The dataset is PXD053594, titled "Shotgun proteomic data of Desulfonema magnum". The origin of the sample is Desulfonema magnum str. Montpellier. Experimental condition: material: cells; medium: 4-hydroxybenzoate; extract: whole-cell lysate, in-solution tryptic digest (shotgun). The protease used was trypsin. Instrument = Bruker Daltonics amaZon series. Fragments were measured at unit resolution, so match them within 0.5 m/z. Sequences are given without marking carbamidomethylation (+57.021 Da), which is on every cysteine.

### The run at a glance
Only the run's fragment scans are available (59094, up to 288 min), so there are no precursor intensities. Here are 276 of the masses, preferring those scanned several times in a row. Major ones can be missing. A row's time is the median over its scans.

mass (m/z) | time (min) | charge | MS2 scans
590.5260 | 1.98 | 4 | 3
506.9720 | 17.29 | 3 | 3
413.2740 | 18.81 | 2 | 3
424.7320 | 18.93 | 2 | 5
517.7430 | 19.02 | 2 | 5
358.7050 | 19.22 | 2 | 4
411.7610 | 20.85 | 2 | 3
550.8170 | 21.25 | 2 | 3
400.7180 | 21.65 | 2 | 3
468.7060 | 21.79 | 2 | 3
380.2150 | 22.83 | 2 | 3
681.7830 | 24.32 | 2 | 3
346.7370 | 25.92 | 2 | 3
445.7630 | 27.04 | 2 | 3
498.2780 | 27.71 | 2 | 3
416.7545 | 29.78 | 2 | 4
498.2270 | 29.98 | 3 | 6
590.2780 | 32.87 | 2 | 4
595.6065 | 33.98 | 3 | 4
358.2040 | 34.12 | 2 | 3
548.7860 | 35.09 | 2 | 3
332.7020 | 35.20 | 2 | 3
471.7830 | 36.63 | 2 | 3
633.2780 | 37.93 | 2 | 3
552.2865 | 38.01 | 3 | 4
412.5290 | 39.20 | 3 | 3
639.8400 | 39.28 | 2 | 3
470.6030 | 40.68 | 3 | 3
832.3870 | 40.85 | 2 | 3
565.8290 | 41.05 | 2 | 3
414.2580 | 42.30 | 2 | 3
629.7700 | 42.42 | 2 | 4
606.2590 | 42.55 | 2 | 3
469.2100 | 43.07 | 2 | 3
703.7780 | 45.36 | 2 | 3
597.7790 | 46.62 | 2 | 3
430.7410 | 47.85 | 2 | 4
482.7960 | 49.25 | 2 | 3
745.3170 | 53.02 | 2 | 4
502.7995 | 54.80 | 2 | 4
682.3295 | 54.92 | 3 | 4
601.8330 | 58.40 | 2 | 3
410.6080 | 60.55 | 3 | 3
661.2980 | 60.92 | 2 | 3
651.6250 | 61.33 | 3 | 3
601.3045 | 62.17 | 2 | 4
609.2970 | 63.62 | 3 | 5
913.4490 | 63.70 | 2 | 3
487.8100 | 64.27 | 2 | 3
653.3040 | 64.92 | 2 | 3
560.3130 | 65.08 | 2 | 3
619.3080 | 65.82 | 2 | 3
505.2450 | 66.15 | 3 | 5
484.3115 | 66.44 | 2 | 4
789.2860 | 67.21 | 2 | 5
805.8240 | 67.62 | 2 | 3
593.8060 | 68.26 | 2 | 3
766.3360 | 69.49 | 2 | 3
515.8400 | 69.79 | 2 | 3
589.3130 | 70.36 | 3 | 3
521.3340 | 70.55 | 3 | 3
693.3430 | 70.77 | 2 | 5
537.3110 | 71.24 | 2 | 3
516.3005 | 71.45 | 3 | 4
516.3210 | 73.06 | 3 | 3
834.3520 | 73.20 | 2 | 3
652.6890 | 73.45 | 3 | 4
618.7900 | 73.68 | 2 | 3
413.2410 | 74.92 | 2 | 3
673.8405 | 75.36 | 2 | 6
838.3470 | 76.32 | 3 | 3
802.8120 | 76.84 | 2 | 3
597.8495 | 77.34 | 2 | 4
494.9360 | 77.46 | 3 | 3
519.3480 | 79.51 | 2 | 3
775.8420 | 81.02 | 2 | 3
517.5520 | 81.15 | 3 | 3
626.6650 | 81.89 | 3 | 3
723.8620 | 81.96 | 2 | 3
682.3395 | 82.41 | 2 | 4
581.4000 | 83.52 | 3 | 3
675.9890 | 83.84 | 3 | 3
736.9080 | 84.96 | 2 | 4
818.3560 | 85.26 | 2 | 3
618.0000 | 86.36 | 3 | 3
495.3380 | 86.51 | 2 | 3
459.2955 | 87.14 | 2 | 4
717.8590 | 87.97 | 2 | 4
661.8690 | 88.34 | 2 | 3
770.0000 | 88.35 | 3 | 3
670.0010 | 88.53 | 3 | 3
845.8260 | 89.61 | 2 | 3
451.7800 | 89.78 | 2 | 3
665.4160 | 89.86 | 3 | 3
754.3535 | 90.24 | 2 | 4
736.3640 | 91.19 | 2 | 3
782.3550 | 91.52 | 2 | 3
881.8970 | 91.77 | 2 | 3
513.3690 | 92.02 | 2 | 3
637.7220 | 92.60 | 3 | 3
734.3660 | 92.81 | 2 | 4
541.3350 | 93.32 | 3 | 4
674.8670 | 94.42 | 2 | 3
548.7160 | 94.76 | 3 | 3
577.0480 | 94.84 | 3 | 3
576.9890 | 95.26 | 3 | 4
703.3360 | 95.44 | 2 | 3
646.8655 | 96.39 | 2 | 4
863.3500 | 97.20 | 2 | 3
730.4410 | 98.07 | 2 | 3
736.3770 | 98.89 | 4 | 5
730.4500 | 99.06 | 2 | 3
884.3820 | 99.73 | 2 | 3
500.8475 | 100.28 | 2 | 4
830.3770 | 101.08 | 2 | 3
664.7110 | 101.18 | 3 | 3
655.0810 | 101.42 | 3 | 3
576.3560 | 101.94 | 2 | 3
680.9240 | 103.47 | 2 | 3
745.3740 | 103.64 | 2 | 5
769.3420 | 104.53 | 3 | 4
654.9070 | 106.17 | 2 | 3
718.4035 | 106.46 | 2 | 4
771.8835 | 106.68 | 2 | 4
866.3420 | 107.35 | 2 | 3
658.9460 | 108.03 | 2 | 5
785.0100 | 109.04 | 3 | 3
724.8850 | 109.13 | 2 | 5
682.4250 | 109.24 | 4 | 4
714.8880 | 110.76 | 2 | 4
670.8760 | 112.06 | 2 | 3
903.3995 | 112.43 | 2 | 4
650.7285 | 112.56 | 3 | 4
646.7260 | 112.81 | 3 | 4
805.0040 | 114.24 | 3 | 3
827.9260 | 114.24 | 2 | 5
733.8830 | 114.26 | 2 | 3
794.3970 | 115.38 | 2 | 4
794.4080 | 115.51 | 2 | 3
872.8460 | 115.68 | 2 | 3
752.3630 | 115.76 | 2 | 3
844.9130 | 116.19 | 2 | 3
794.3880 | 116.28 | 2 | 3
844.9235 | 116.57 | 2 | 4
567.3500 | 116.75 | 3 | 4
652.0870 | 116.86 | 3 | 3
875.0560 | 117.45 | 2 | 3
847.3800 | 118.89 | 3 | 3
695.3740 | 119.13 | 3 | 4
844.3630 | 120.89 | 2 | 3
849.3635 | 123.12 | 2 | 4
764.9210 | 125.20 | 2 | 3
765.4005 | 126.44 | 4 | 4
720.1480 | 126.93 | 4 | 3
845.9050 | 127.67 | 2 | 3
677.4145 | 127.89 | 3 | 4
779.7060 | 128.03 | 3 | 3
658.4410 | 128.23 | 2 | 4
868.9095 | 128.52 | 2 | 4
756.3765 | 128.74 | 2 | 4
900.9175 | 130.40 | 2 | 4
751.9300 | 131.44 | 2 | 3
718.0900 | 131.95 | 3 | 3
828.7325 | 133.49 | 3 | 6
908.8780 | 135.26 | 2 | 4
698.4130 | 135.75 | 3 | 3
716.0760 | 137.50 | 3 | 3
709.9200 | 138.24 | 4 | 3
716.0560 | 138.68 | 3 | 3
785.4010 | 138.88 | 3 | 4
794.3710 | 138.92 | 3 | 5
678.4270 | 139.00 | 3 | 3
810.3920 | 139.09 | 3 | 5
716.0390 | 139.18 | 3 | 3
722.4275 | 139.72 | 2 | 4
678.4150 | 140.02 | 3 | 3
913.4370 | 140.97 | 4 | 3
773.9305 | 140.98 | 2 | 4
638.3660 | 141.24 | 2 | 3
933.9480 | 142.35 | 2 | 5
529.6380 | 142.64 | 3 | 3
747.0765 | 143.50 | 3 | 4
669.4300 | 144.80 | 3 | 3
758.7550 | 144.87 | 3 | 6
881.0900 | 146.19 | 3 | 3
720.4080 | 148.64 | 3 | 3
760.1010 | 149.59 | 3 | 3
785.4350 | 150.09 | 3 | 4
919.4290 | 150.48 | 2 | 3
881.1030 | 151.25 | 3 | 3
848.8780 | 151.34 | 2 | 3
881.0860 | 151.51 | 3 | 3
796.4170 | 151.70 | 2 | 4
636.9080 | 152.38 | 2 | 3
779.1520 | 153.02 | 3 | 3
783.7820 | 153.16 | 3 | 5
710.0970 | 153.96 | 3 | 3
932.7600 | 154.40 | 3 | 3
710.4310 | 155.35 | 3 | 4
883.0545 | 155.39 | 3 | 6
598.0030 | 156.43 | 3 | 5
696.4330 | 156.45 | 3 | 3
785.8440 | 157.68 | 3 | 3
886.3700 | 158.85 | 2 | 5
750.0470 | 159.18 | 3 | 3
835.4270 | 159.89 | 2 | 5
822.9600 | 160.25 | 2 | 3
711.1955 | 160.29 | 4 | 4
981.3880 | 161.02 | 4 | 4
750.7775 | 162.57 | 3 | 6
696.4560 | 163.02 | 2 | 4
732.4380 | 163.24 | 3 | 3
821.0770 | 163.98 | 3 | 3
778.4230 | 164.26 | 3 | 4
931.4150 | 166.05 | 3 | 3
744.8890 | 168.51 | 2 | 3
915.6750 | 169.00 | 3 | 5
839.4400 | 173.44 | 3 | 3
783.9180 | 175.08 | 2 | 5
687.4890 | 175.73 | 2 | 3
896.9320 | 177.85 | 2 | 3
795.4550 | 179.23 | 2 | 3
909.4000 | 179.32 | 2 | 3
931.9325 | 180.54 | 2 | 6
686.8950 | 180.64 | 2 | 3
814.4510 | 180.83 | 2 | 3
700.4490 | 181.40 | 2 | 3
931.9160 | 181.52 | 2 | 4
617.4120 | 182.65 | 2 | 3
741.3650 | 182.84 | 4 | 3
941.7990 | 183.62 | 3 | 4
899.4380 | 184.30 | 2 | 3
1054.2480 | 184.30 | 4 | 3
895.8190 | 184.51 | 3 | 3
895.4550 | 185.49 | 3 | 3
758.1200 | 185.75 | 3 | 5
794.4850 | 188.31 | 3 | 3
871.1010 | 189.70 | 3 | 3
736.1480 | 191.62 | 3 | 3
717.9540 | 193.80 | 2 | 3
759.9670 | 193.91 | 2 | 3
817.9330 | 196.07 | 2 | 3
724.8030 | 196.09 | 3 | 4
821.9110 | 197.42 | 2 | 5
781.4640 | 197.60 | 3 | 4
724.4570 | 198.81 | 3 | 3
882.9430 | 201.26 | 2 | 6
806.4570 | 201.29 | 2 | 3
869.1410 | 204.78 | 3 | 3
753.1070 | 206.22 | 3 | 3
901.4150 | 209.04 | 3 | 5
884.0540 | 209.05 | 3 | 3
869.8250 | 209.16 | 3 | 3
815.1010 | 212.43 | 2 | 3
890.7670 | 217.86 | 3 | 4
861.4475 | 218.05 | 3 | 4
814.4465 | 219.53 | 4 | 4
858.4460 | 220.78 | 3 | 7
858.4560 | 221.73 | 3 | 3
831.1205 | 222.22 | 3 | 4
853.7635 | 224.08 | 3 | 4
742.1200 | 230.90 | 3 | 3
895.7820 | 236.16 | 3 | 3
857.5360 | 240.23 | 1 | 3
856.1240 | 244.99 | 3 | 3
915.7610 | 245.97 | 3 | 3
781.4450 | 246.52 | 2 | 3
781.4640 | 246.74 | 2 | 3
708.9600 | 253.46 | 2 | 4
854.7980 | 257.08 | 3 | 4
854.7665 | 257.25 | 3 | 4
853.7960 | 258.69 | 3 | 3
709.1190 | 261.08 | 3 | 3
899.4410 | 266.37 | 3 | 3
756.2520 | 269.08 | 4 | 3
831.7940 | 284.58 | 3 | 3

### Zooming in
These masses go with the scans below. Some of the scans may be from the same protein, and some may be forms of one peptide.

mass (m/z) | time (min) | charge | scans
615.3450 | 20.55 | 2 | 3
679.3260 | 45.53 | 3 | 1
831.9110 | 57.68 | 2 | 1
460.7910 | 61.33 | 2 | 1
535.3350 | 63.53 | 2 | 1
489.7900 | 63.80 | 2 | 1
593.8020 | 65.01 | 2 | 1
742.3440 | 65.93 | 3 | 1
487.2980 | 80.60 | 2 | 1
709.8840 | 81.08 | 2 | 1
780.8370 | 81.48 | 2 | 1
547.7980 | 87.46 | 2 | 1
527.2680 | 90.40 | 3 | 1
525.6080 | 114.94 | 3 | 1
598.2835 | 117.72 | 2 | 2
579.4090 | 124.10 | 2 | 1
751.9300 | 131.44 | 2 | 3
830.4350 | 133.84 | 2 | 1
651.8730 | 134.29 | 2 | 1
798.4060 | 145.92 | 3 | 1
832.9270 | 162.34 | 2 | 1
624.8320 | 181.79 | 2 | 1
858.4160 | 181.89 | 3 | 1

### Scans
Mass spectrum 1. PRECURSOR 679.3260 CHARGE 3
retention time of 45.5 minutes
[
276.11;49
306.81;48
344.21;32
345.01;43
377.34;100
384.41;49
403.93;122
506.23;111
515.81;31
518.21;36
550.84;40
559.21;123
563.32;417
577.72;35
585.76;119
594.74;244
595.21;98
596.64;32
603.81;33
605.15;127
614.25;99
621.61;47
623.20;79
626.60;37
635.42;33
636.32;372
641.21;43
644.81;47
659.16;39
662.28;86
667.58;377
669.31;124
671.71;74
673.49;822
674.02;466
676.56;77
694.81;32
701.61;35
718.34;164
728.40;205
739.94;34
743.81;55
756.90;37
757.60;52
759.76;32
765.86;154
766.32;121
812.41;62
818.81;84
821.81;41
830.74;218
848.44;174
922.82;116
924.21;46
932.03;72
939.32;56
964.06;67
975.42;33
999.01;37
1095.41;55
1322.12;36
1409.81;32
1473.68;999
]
Assignments: 1473.68 [b16] | 673.49 [precursor-18^3] | 563.32 [y5] | 594.74 [b13^2] | 830.74 [b18^2] | 728.40 [b16-18^2] | 848.44 [y8] | 718.34 [y14^2] | 765.86 [b17^2] | 559.21 [b12^2] | 585.76 [b13-18^2] | 922.82 [b20-18^2 or b20-17^2] | 506.23 [y4] | 377.34 [y3] | 614.25 [b14-18^2] | 818.81 [y16^2] | 276.11 [y2] | 756.90 [b17-18^2]
Putative peptide: SAGGQVTDKTGDAGDLGETTR, 0.99

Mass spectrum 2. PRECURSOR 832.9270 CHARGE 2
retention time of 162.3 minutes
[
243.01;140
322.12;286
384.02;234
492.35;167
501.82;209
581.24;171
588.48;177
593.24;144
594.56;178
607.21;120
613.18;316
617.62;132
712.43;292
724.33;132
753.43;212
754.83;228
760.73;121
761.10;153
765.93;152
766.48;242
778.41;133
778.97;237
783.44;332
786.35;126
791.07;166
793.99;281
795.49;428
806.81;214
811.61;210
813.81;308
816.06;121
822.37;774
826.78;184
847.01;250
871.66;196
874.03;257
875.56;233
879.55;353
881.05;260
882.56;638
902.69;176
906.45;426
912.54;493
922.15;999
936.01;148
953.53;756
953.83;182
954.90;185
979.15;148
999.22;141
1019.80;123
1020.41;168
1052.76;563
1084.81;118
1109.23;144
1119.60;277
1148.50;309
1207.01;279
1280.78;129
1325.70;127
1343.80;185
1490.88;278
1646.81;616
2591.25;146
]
Assignments: 953.53 [y8] | 882.56 [y7] | 1052.76 [y9] | 912.54 [b9] | 783.44 [b8] | 613.18 [b6] | 712.43 [b7] | 322.12 [y2] | 1490.88 [b14] | 766.48 [y14-18^2 or b8-17] | 753.43 [y6] | 1343.80 [b13] | 492.35 [y4] | 593.24 [y5] | 1280.78 [y11] | 1325.70 [b13-18]
Putative peptide: DLGVDIVAECTGLFR, 0.99

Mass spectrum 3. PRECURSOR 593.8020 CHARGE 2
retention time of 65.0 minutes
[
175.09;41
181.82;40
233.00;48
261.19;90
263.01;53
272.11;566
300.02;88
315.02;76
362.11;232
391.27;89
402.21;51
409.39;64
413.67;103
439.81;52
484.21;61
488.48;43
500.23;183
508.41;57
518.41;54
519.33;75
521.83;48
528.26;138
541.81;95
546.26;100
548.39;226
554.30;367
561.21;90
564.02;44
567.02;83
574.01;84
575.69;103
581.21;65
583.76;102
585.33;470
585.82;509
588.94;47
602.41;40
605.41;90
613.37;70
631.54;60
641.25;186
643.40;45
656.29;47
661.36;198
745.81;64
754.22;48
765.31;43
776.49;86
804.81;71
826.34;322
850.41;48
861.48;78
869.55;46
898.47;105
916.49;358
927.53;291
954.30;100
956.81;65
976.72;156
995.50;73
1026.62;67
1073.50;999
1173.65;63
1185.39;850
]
Assignments: 1073.50 [y11] | 661.36 [y7] | 641.25 [b6] | 976.72 [y10] | 528.26 [y6-18 or y11-18^2] | 546.26 [y6] | 861.48 [y9] | 613.37 [a6] | 508.41 [b5-18] | 402.21 [y4] | 643.40 [y7-18] | 175.09 [y1]
Putative peptide: IPDSIDSGGGIR, 0.95

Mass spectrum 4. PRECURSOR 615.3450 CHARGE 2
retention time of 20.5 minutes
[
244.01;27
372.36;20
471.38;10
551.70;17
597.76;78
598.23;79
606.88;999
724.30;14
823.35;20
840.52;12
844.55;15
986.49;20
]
Assignments: 244.01 [y2] | 372.36 [y3] | 986.49 [b10] | 840.52 [b9-18] | 471.38 [y4]
Putative peptide: QVGTSGQTVKPK, 0.90

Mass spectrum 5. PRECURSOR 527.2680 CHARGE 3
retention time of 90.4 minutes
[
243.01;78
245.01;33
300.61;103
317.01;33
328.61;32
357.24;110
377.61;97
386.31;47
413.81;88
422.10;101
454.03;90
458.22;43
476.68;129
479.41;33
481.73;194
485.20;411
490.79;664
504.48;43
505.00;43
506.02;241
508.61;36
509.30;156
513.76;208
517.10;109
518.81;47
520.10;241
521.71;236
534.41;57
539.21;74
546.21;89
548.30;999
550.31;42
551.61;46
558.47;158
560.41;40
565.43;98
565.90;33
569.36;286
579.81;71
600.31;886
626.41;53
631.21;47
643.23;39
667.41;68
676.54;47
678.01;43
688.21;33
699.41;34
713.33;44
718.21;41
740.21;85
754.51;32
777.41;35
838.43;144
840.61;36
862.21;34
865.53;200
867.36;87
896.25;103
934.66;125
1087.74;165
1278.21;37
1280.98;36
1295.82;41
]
Assignments: 548.30 [b10^2] | 600.31 [y5] | 490.79 [b9^2] | 485.20 [y4] | 520.10 [y9^2] | 521.71 [precursor-18^3] | 481.73 [b9-18^2] | 357.24 [y6^2] | 300.61 [y5^2] | 377.61 [b7^2] | 413.81 [y7^2] | 867.36 [b8] | 713.33 [y6] | 754.51 [b7]
Putative peptide: MADHSVIILDPVNR, 0.90

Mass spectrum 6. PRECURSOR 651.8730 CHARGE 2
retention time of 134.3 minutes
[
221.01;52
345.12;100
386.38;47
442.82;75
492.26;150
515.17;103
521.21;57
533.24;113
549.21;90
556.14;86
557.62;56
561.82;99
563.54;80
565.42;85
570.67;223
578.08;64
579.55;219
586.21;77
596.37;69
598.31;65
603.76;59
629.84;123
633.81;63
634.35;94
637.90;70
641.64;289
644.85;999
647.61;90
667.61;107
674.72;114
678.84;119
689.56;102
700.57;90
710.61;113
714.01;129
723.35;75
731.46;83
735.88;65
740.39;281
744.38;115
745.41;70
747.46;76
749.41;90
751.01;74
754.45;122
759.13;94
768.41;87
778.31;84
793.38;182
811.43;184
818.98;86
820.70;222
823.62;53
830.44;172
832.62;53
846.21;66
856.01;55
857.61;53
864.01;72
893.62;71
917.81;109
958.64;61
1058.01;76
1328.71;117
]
Assignments: 740.39 [b8] | 811.43 [b9] | 793.38 [b9-18] | 492.26 [y4] | 345.12 [y3] | 634.35 [y6] | 556.14 [b6] | 747.46 [y7] | 723.35 [b8-17] | 958.64 [b10]
Putative peptide: ASNIVALAAFVAR, 0.99

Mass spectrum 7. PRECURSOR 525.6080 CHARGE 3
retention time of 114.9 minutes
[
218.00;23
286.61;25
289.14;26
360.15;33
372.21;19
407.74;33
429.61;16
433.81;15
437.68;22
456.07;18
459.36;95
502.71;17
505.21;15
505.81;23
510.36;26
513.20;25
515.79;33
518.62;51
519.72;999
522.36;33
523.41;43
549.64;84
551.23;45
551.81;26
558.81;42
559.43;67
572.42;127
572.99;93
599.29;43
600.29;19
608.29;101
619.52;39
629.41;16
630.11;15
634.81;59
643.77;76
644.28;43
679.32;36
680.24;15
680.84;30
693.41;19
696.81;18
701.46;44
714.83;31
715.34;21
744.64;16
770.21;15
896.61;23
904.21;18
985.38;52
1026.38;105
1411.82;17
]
Assignments: 519.72 [precursor-18^3] | 572.42 [y6] | 608.29 [b12^2] | 459.36 [y5] | 549.64 [b11-18^2] | 643.77 [b13^2] | 634.81 [b13-18^2] | 985.38 [b10-18] | 551.23 [y11^2] | 701.46 [y7] | 599.29 [b12-18^2] | 558.81 [b11^2] | 679.32 [b14^2] | 360.15 [y4] | 407.74 [y8^2] | 289.14 [y3] | 218.00 [y2] | 437.68 [b9^2]
Putative peptide: EGTADDTALELVAAAK, 0.99

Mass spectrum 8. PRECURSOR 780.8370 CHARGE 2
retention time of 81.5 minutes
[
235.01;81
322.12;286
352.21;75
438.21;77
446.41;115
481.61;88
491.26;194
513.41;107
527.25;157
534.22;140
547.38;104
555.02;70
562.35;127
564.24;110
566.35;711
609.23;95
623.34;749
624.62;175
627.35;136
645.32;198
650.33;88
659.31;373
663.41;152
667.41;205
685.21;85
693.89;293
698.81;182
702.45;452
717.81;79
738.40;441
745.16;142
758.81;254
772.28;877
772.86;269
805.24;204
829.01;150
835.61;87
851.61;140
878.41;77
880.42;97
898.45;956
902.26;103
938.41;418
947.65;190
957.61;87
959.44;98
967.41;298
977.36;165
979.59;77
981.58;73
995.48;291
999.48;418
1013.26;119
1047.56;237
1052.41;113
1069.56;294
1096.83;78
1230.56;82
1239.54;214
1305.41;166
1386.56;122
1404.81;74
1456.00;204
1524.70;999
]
Assignments: 898.45 [y7] | 772.28 [precursor-18^2] | 623.34 [y5] | 566.35 [y4] | 738.40 [y6] | 999.48 [y8] | 938.41 [b9] | 659.31 [y11^2] | 967.41 [a10] | 995.48 [b10] | 322.12 [y2] | 1239.54 [b12] | 645.32 [b7-18] | 491.26 [b5] | 977.36 [b10-18] | 663.41 [b7] | 534.22 [a6] | 562.35 [b6] | 1386.56 [b13] | 880.42 [y7-18] | 650.33 [y11-18^2] | 1230.56 [y10] | 1404.81 [y12] | 981.58 [y8-18]
Putative peptide: GVSSCATCDGPFFR, 0.99

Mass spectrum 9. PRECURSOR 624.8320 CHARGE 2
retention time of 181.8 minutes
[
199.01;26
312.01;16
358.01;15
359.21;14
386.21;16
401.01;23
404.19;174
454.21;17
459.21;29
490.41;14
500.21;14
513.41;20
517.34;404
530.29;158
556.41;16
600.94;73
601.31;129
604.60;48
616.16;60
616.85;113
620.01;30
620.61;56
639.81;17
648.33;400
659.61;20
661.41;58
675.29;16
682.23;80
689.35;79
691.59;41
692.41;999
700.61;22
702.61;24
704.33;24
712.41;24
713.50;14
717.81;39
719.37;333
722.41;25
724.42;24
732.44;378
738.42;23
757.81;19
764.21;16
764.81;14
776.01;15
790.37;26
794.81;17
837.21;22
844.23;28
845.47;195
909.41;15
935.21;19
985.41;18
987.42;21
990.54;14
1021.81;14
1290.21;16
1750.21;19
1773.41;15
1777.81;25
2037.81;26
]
Assignments: 517.34 [y5] | 648.33 [y6] | 732.44 [b7] | 719.37 [y7] | 845.47 [b8] | 404.19 [y4] | 530.29 [b5] | 601.31 [b6] | 459.21 [b4] | 790.37 [y8] | 704.33 [a7] | 386.21 [y4-18]
Putative peptide: MVDLAAMIGSQL, 0.90

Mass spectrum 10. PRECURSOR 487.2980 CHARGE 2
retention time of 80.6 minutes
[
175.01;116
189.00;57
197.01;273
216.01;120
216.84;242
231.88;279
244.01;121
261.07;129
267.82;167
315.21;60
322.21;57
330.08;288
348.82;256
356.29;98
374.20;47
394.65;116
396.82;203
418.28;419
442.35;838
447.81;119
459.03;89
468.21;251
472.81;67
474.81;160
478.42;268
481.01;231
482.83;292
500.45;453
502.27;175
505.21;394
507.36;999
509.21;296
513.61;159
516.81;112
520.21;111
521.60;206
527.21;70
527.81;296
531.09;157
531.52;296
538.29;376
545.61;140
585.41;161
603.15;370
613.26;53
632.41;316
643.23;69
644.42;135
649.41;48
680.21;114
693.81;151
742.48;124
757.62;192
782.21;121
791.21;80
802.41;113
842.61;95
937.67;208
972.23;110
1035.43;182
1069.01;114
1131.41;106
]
Assignments: 418.28 [y4] | 538.29 [b5-18] | 531.52 [y5] | 330.08 [b3] | 231.88 [y2] | 478.42 [precursor-18^2] | 216.84 [b2] | 757.62 [y7] | 644.42 [y6] | 742.48 [b7] | 175.01 [y1] | 643.23 [b6] | 189.00 [a2]
Putative peptide: SEILISVGR, 0.99

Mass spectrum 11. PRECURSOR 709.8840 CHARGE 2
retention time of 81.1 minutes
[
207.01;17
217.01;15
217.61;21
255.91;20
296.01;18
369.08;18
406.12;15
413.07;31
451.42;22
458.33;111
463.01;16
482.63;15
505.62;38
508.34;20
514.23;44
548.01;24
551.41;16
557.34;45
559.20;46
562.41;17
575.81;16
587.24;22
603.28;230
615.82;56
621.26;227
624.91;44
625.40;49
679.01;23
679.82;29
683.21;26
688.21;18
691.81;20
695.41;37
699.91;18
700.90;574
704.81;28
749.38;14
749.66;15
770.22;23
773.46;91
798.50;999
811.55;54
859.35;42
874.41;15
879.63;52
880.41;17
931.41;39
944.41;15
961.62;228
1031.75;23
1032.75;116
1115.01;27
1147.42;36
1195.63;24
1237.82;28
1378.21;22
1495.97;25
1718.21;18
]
Assignments: 798.50 [y7] | 700.90 [precursor-18^2] | 603.28 [b6-18] | 961.62 [y8] | 621.26 [b6] | 1032.75 [y9] | 458.33 [b5] | 624.91 [y11^2] | 587.24 [y5]
Putative peptide: IGTDAYPNAEVIR, 0.99

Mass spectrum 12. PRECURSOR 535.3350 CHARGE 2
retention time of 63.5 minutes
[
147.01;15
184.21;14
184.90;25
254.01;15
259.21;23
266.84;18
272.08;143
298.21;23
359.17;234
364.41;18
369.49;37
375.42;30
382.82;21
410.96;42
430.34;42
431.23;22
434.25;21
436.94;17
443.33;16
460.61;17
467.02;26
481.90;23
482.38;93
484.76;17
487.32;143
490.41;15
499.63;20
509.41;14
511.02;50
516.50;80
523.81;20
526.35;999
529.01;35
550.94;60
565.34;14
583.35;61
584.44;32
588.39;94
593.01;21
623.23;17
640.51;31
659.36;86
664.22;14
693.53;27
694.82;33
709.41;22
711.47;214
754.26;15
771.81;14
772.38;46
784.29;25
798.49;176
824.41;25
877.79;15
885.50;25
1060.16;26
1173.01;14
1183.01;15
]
Assignments: 526.35 [precursor-18^2] | 359.17 [y3] | 711.47 [b8] | 798.49 [b9] | 487.32 [y5] | 272.08 [y2] | 588.39 [y6] | 482.38 [b5] | 659.36 [y7] | 583.35 [b6] | 772.38 [y8] | 430.34 [y4] | 640.51 [b7] | 693.53 [b8-18] | 885.50 [y9] | 298.21 [b3]
Putative peptide: AIIIATGASPR, 0.99

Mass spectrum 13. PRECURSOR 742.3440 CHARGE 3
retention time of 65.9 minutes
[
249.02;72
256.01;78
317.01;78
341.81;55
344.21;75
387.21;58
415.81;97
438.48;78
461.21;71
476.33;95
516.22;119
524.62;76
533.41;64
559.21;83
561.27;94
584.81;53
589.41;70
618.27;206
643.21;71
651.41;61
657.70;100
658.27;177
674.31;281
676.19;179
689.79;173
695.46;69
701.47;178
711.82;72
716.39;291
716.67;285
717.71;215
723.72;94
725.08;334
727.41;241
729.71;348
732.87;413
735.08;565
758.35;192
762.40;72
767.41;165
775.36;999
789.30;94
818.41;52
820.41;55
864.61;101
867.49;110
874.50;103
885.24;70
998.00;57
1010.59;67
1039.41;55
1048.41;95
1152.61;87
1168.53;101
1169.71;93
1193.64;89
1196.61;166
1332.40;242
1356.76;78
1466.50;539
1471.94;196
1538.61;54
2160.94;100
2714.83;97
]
Assignments: 775.36 [y7] | 725.08 [b14^2] | 716.39 [b14-18^2] | 674.31 [y6] | 758.35 [y7-17] | 676.19 [b13^2] | 516.22 [y10-17^2 or y10-18^2] | 874.50 [y8] | 1048.41 [y10] | 559.21 [y5-18] | 524.62 [y10^2] | 1039.41 [b20^2]
Putative peptide: ACAAESDKPVFSSVTPEGDEK via the M+1 peak, 0.85

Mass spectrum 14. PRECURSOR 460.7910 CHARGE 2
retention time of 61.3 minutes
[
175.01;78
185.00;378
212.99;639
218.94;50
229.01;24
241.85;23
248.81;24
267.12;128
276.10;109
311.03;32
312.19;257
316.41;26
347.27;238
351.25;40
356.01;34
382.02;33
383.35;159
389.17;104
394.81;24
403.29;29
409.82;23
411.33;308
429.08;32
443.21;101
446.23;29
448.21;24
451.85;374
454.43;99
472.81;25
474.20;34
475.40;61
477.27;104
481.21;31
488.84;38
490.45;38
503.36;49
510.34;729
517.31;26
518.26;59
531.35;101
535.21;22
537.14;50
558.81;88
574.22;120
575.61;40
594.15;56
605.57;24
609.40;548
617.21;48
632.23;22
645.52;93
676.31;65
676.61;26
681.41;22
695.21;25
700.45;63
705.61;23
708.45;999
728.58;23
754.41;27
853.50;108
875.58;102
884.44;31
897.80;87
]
Assignments: 708.45 [y6] | 510.34 [y4] | 212.99 [b2] | 609.40 [y5] | 185.00 [a2] | 451.85 [precursor-18^2] | 411.33 [b4] | 312.19 [b3] | 347.27 [y3] | 383.35 [a4] | 574.22 [b5] | 276.10 [y2] | 645.52 [b6] | 175.01 [y1] | 728.58 [b7-18]
Putative peptide: VLVVYATR, 0.99

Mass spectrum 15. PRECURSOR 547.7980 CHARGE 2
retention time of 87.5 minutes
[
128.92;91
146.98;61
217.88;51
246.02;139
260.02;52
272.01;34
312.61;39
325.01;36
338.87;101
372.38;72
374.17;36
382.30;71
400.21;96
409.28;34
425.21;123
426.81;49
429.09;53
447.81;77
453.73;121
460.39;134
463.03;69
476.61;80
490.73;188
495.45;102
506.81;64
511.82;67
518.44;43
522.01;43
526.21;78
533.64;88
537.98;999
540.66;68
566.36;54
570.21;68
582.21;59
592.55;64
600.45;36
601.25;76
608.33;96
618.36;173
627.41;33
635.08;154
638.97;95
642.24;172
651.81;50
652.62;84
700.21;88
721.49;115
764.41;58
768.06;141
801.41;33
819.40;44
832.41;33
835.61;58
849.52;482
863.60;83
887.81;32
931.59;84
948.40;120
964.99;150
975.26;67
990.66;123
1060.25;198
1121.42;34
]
Assignments: 849.52 [y7] | 490.73 [y8^2] | 618.36 [b5-17] | 635.08 [b5] | 246.02 [b2] | 460.39 [y4] | 425.21 [y7^2] | 948.40 [b8] | 721.49 [y6] | 146.98 [y1] | 260.02 [y2] | 374.17 [b3] | 832.41 [y7-17]
Putative peptide: NMQNFSLLK, 0.75

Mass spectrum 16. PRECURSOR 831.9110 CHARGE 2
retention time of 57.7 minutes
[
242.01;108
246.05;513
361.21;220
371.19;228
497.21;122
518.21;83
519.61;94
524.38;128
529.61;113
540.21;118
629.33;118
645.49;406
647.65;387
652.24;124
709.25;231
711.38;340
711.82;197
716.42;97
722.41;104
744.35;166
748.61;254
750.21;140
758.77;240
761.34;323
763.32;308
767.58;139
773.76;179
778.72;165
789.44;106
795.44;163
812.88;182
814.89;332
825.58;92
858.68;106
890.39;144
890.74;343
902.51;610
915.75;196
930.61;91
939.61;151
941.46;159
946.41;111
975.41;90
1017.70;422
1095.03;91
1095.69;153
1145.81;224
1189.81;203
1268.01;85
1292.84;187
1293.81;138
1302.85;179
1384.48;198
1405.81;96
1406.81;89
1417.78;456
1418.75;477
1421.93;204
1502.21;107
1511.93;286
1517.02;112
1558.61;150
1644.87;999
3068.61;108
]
Assignments: 902.51 [y8] | 246.05 [y2] | 1418.75 [b12 M+1] | 1417.78 [b12] | 1017.70 [y9] | 645.49 [y6] | 890.74 [b7] | 711.38 [y12^2] | 761.34 [b6] | 371.19 [b3] | 1145.81 [y10] | 361.21 [y3] | 1421.93 [y12] | 1189.81 [b10] | 1292.84 [y11] | 773.76 [y7] | 1302.85 [b11] | 744.35 [b6-17] | 1293.81 [y11 M+1] | 652.24 [b11^2] | 629.33 [b5-17] | 1517.02 [b13] | 242.01 [b2] | 518.21 [b4]
Putative peptide: IQEFKDEQGNIDVK, 0.99

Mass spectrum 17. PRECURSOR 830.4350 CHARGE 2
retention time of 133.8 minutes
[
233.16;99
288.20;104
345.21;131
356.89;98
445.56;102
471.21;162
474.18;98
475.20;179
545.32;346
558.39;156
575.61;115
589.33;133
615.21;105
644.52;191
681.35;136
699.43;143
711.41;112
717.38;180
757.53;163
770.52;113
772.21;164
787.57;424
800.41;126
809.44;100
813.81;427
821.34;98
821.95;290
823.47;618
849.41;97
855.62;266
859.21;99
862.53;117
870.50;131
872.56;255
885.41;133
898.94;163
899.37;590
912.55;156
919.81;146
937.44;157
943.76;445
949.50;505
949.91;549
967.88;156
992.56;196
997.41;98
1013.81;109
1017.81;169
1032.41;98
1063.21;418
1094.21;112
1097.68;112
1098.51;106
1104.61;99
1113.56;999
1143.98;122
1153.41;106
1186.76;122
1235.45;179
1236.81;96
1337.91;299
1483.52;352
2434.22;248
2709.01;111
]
Assignments: 943.76 [y9] | 545.32 [y5] | 855.62 [y8-17] | 872.56 [y8] | 644.52 [y6] | 717.38 [b7] | 757.53 [y7] | 699.43 [b7-18] | 885.41 [b9-18] | 345.21 [y3] | 1186.76 [b12] | 770.52 [b8-18] | 1097.68 [b11-18] | 288.20 [b3 or y2] | 474.18 [y4] | 821.34 [precursor-18^2]
Putative peptide: TGETQSIADLVAEGIR, 0.99

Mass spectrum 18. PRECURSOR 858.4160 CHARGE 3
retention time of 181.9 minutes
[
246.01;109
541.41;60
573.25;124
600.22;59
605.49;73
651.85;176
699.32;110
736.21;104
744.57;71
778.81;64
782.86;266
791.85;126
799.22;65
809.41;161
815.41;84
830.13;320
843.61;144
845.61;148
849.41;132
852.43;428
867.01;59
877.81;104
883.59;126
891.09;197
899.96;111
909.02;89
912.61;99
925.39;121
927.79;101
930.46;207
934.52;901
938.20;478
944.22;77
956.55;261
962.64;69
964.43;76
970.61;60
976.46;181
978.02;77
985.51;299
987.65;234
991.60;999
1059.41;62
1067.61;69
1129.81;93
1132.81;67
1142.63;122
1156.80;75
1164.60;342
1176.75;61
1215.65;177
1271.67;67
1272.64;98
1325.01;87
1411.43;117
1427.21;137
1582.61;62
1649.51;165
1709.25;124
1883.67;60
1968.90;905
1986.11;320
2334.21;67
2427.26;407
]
Assignments: 991.60 [y9] | 1968.90 [b19] | 934.52 [y8 or b18^2] | 938.20 [y18^2] | 852.43 [precursor-18^3] | 2427.26 [b23] | 1164.60 [b22^2] | 782.86 [b15-18^2] | 956.55 [b9] | 987.65 [y19^2] | 651.85 [y12^2] | 809.41 [y15^2] | 791.85 [b15^2] | 1142.63 [b11] | 925.39 [b18-18^2] | 699.32 [b6] | 246.01 [y4^2] | 736.21 [y14-18^2] | 877.81 [b17^2] | 605.49 [y5] | 1271.67 [b12] | 600.22 [b5]
Putative peptide: DPNICVGTVEGEPTLGDITDMLVK, 0.99

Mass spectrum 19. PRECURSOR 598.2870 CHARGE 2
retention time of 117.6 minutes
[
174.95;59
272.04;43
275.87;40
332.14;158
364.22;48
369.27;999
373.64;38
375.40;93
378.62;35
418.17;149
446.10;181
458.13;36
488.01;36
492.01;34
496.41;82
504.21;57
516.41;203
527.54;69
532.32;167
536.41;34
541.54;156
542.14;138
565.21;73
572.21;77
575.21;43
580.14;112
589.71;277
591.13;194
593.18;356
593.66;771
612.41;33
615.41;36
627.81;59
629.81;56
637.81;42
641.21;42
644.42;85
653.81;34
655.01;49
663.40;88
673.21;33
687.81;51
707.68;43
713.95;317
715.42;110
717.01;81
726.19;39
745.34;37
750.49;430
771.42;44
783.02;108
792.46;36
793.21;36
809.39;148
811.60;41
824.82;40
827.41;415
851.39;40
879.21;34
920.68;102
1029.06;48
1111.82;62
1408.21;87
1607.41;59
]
Assignments: 369.27 [y3] | 750.49 [y6] | 827.41 [b7] | 516.41 [y4] | 446.10 [b4] | 332.14 [y5^2] | 418.17 [a4] | 809.39 [b7-18] | 920.68 [y8] | 663.40 [y5]
Putative peptide: DCGLSFFPPR, 0.95

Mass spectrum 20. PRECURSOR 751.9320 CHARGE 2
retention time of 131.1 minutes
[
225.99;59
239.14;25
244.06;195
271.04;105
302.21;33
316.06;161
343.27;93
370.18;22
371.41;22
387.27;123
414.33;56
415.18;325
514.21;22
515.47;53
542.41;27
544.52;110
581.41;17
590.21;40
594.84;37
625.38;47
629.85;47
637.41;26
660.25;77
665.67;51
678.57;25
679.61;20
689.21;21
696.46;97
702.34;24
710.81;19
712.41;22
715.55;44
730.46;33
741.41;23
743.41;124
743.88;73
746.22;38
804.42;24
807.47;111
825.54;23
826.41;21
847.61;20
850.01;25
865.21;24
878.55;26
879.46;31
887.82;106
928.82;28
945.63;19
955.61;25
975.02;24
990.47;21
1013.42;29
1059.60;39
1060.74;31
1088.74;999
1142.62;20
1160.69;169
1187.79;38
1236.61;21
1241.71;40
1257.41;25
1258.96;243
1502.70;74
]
Assignments: 1088.74 [y10] | 415.18 [b4] | 244.06 [y2] | 1160.69 [b11] | 316.06 [b3] | 387.27 [a4] | 807.47 [y7] | 696.46 [b7] | 343.27 [y3] | 515.47 [y5] | 625.38 [b6] | 1241.71 [b12-18] | 1059.60 [b10] | 1187.79 [y11] | 1060.74 [b10 M+1] | 878.55 [y8] | 825.54 [b8] | 1142.62 [b11-18]
Putative peptide: ALMVPLAEYATVPK, 0.99

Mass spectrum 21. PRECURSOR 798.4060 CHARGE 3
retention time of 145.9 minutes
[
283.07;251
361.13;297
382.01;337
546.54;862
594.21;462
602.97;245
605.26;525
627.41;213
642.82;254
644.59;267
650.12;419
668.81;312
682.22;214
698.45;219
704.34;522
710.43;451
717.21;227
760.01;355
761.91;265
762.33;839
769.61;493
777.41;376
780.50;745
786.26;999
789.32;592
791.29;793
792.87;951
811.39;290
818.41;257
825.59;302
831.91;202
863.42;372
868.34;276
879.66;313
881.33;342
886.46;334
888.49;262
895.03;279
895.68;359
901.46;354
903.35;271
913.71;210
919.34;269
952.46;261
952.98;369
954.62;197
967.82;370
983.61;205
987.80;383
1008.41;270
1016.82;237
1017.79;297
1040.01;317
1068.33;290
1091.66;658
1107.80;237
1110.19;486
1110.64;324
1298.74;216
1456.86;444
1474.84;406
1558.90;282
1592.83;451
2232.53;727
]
Assignments: 791.29 [y6] | 605.26 [y4] | 704.34 [y5] | 1110.19 [b19^2] | 594.21 [b11^2] | 1474.84 [b13] | 361.13 [y2] | 895.03 [b16^2] | 1008.41 [b18-18^2 or b18-17^2] | 919.34 [y7] | 644.59 [b12^2] | 888.49 [b8] | 952.46 [b17^2] | 1016.82 [b18^2]
Putative peptide: FDKPGETLVISTWQSVDEWR, 0.99

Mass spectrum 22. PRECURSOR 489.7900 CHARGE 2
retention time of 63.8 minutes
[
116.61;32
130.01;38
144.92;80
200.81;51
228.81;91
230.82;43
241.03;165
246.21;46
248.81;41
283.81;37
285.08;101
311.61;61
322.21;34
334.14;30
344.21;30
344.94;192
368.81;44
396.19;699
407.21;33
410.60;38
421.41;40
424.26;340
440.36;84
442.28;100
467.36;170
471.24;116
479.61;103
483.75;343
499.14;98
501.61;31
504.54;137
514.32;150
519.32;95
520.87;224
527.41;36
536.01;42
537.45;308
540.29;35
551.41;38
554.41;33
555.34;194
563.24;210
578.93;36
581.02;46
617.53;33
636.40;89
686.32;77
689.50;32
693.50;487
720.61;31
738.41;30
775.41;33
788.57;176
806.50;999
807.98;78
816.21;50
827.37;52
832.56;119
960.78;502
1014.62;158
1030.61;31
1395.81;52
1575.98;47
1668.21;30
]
Assignments: 806.50 [y7] | 693.50 [y6] | 424.26 [y3] | 537.45 [y4] | 555.34 [b6] | 832.56 [b8] | 442.28 [b5] | 519.32 [y4-18] | 636.40 [y5] | 527.41 [a6] | 407.21 [y3-17]
Putative peptide: TAIGVLYNK, 0.90

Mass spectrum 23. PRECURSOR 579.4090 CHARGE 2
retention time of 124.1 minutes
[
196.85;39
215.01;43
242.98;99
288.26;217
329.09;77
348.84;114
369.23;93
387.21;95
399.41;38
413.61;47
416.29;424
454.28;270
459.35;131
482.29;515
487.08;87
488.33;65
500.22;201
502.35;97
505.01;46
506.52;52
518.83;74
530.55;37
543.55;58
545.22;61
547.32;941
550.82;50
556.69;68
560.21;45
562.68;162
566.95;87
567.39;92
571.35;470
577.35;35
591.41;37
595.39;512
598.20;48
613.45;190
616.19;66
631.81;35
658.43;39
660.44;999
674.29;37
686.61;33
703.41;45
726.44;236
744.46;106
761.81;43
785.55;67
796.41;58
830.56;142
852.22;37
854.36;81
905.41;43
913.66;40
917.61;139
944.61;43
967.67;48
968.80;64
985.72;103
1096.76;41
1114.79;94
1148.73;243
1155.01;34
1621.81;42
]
Assignments: none made
Putative peptide: no reliable match

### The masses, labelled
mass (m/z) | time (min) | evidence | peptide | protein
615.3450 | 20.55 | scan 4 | QVGTSGQTVKPK | Electron transfer flavoprotein (A0A975BGC6)
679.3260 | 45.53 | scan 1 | SAGGQVTDKTGDAGDLGETTR | Electron transfer flavoprotein (A0A975BGC6)
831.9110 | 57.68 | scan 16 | IQEFKDEQGNIDVK | Small ribosomal subunit protein bS1 (A0A975BTX8)
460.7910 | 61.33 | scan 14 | VLVVYATR | Flavodoxin domain-containing protein (A0A975BVG1)
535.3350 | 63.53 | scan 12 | AIIIATGASPR | trxB
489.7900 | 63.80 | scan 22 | TAIGVLYNK | aroF
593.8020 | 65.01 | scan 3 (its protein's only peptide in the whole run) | IPDSIDSGGGIR | Periplasmic binding domain-containing protein (A0A975GL20) (rests on one peptide)
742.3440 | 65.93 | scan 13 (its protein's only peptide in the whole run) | ACAAESDKPVFSSVTPEGDEK via the M+1 peak | qrcB (rests on one peptide)
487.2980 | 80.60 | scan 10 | SEILISVGR | Electron transfer flavoprotein (A0A975BGC6)
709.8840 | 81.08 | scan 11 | IGTDAYPNAEVIR | Electron transfer flavoprotein (A0A975BGC6)
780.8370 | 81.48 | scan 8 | GVSSCATCDGPFFR | trxB
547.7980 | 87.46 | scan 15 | NMQNFSLLK (uncertain) | aroF, if the peptide is right
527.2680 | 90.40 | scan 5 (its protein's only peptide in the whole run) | MADHSVIILDPVNR | asd (rests on one peptide)
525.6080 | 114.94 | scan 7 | EGTADDTALELVAAAK | Electron transfer flavoprotein (A0A975BGC6)
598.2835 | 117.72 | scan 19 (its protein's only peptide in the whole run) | DCGLSFFPPR | DUF35 (A0A975GPZ0) (rests on one peptide)
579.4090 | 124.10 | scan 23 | unassigned | -
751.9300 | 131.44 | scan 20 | ALMVPLAEYATVPK | CBS domain-containing protein (A0A975BH42)
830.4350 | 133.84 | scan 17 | TGETQSIADLVAEGIR | Flavodoxin domain-containing protein (A0A975BVG1)
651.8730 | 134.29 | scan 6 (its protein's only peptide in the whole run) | ASNIVALAAFVAR | korC (rests on one peptide)
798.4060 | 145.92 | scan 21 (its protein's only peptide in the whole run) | FDKPGETLVISTWQSVDEWR | ABM domain-containing protein (A0A975GNW4) (rests on one peptide)
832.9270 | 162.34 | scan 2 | DLGVDIVAECTGLFR | gap
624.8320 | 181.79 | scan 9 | MVDLAAMIGSQL | gap
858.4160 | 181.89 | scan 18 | DPNICVGTVEGEPTLGDITDMLVK | Anaerobic cobalt chelatase (A0A975BN45)

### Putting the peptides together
- Scans 1, 4, 7, 10 and 11: 5 peptides of Electron transfer flavoprotein (dnm_006980, A0A975BGC6). These scans cover residues 13-28, 60-72, 162-182, 200-208 and 247-258 of its 319 residues.
- Scans 2 and 9: 2 peptides of Glyceraldehyde-3-phosphate dehydrogenase (gap, A0A975GN32). These scans cover residues 87-101 and 323-334 of its 334 residues.
- Scans 8 and 12: 2 peptides of Thioredoxin reductase (trxB, A0A975BGA6). These scans cover residues 107-117 and 131-144 of its 307 residues.
- Scans 14 and 17: 2 peptides of Flavodoxin domain-containing protein (dnm_085590, A0A975BVG1). These scans cover residues 4-27 of its 145 residues.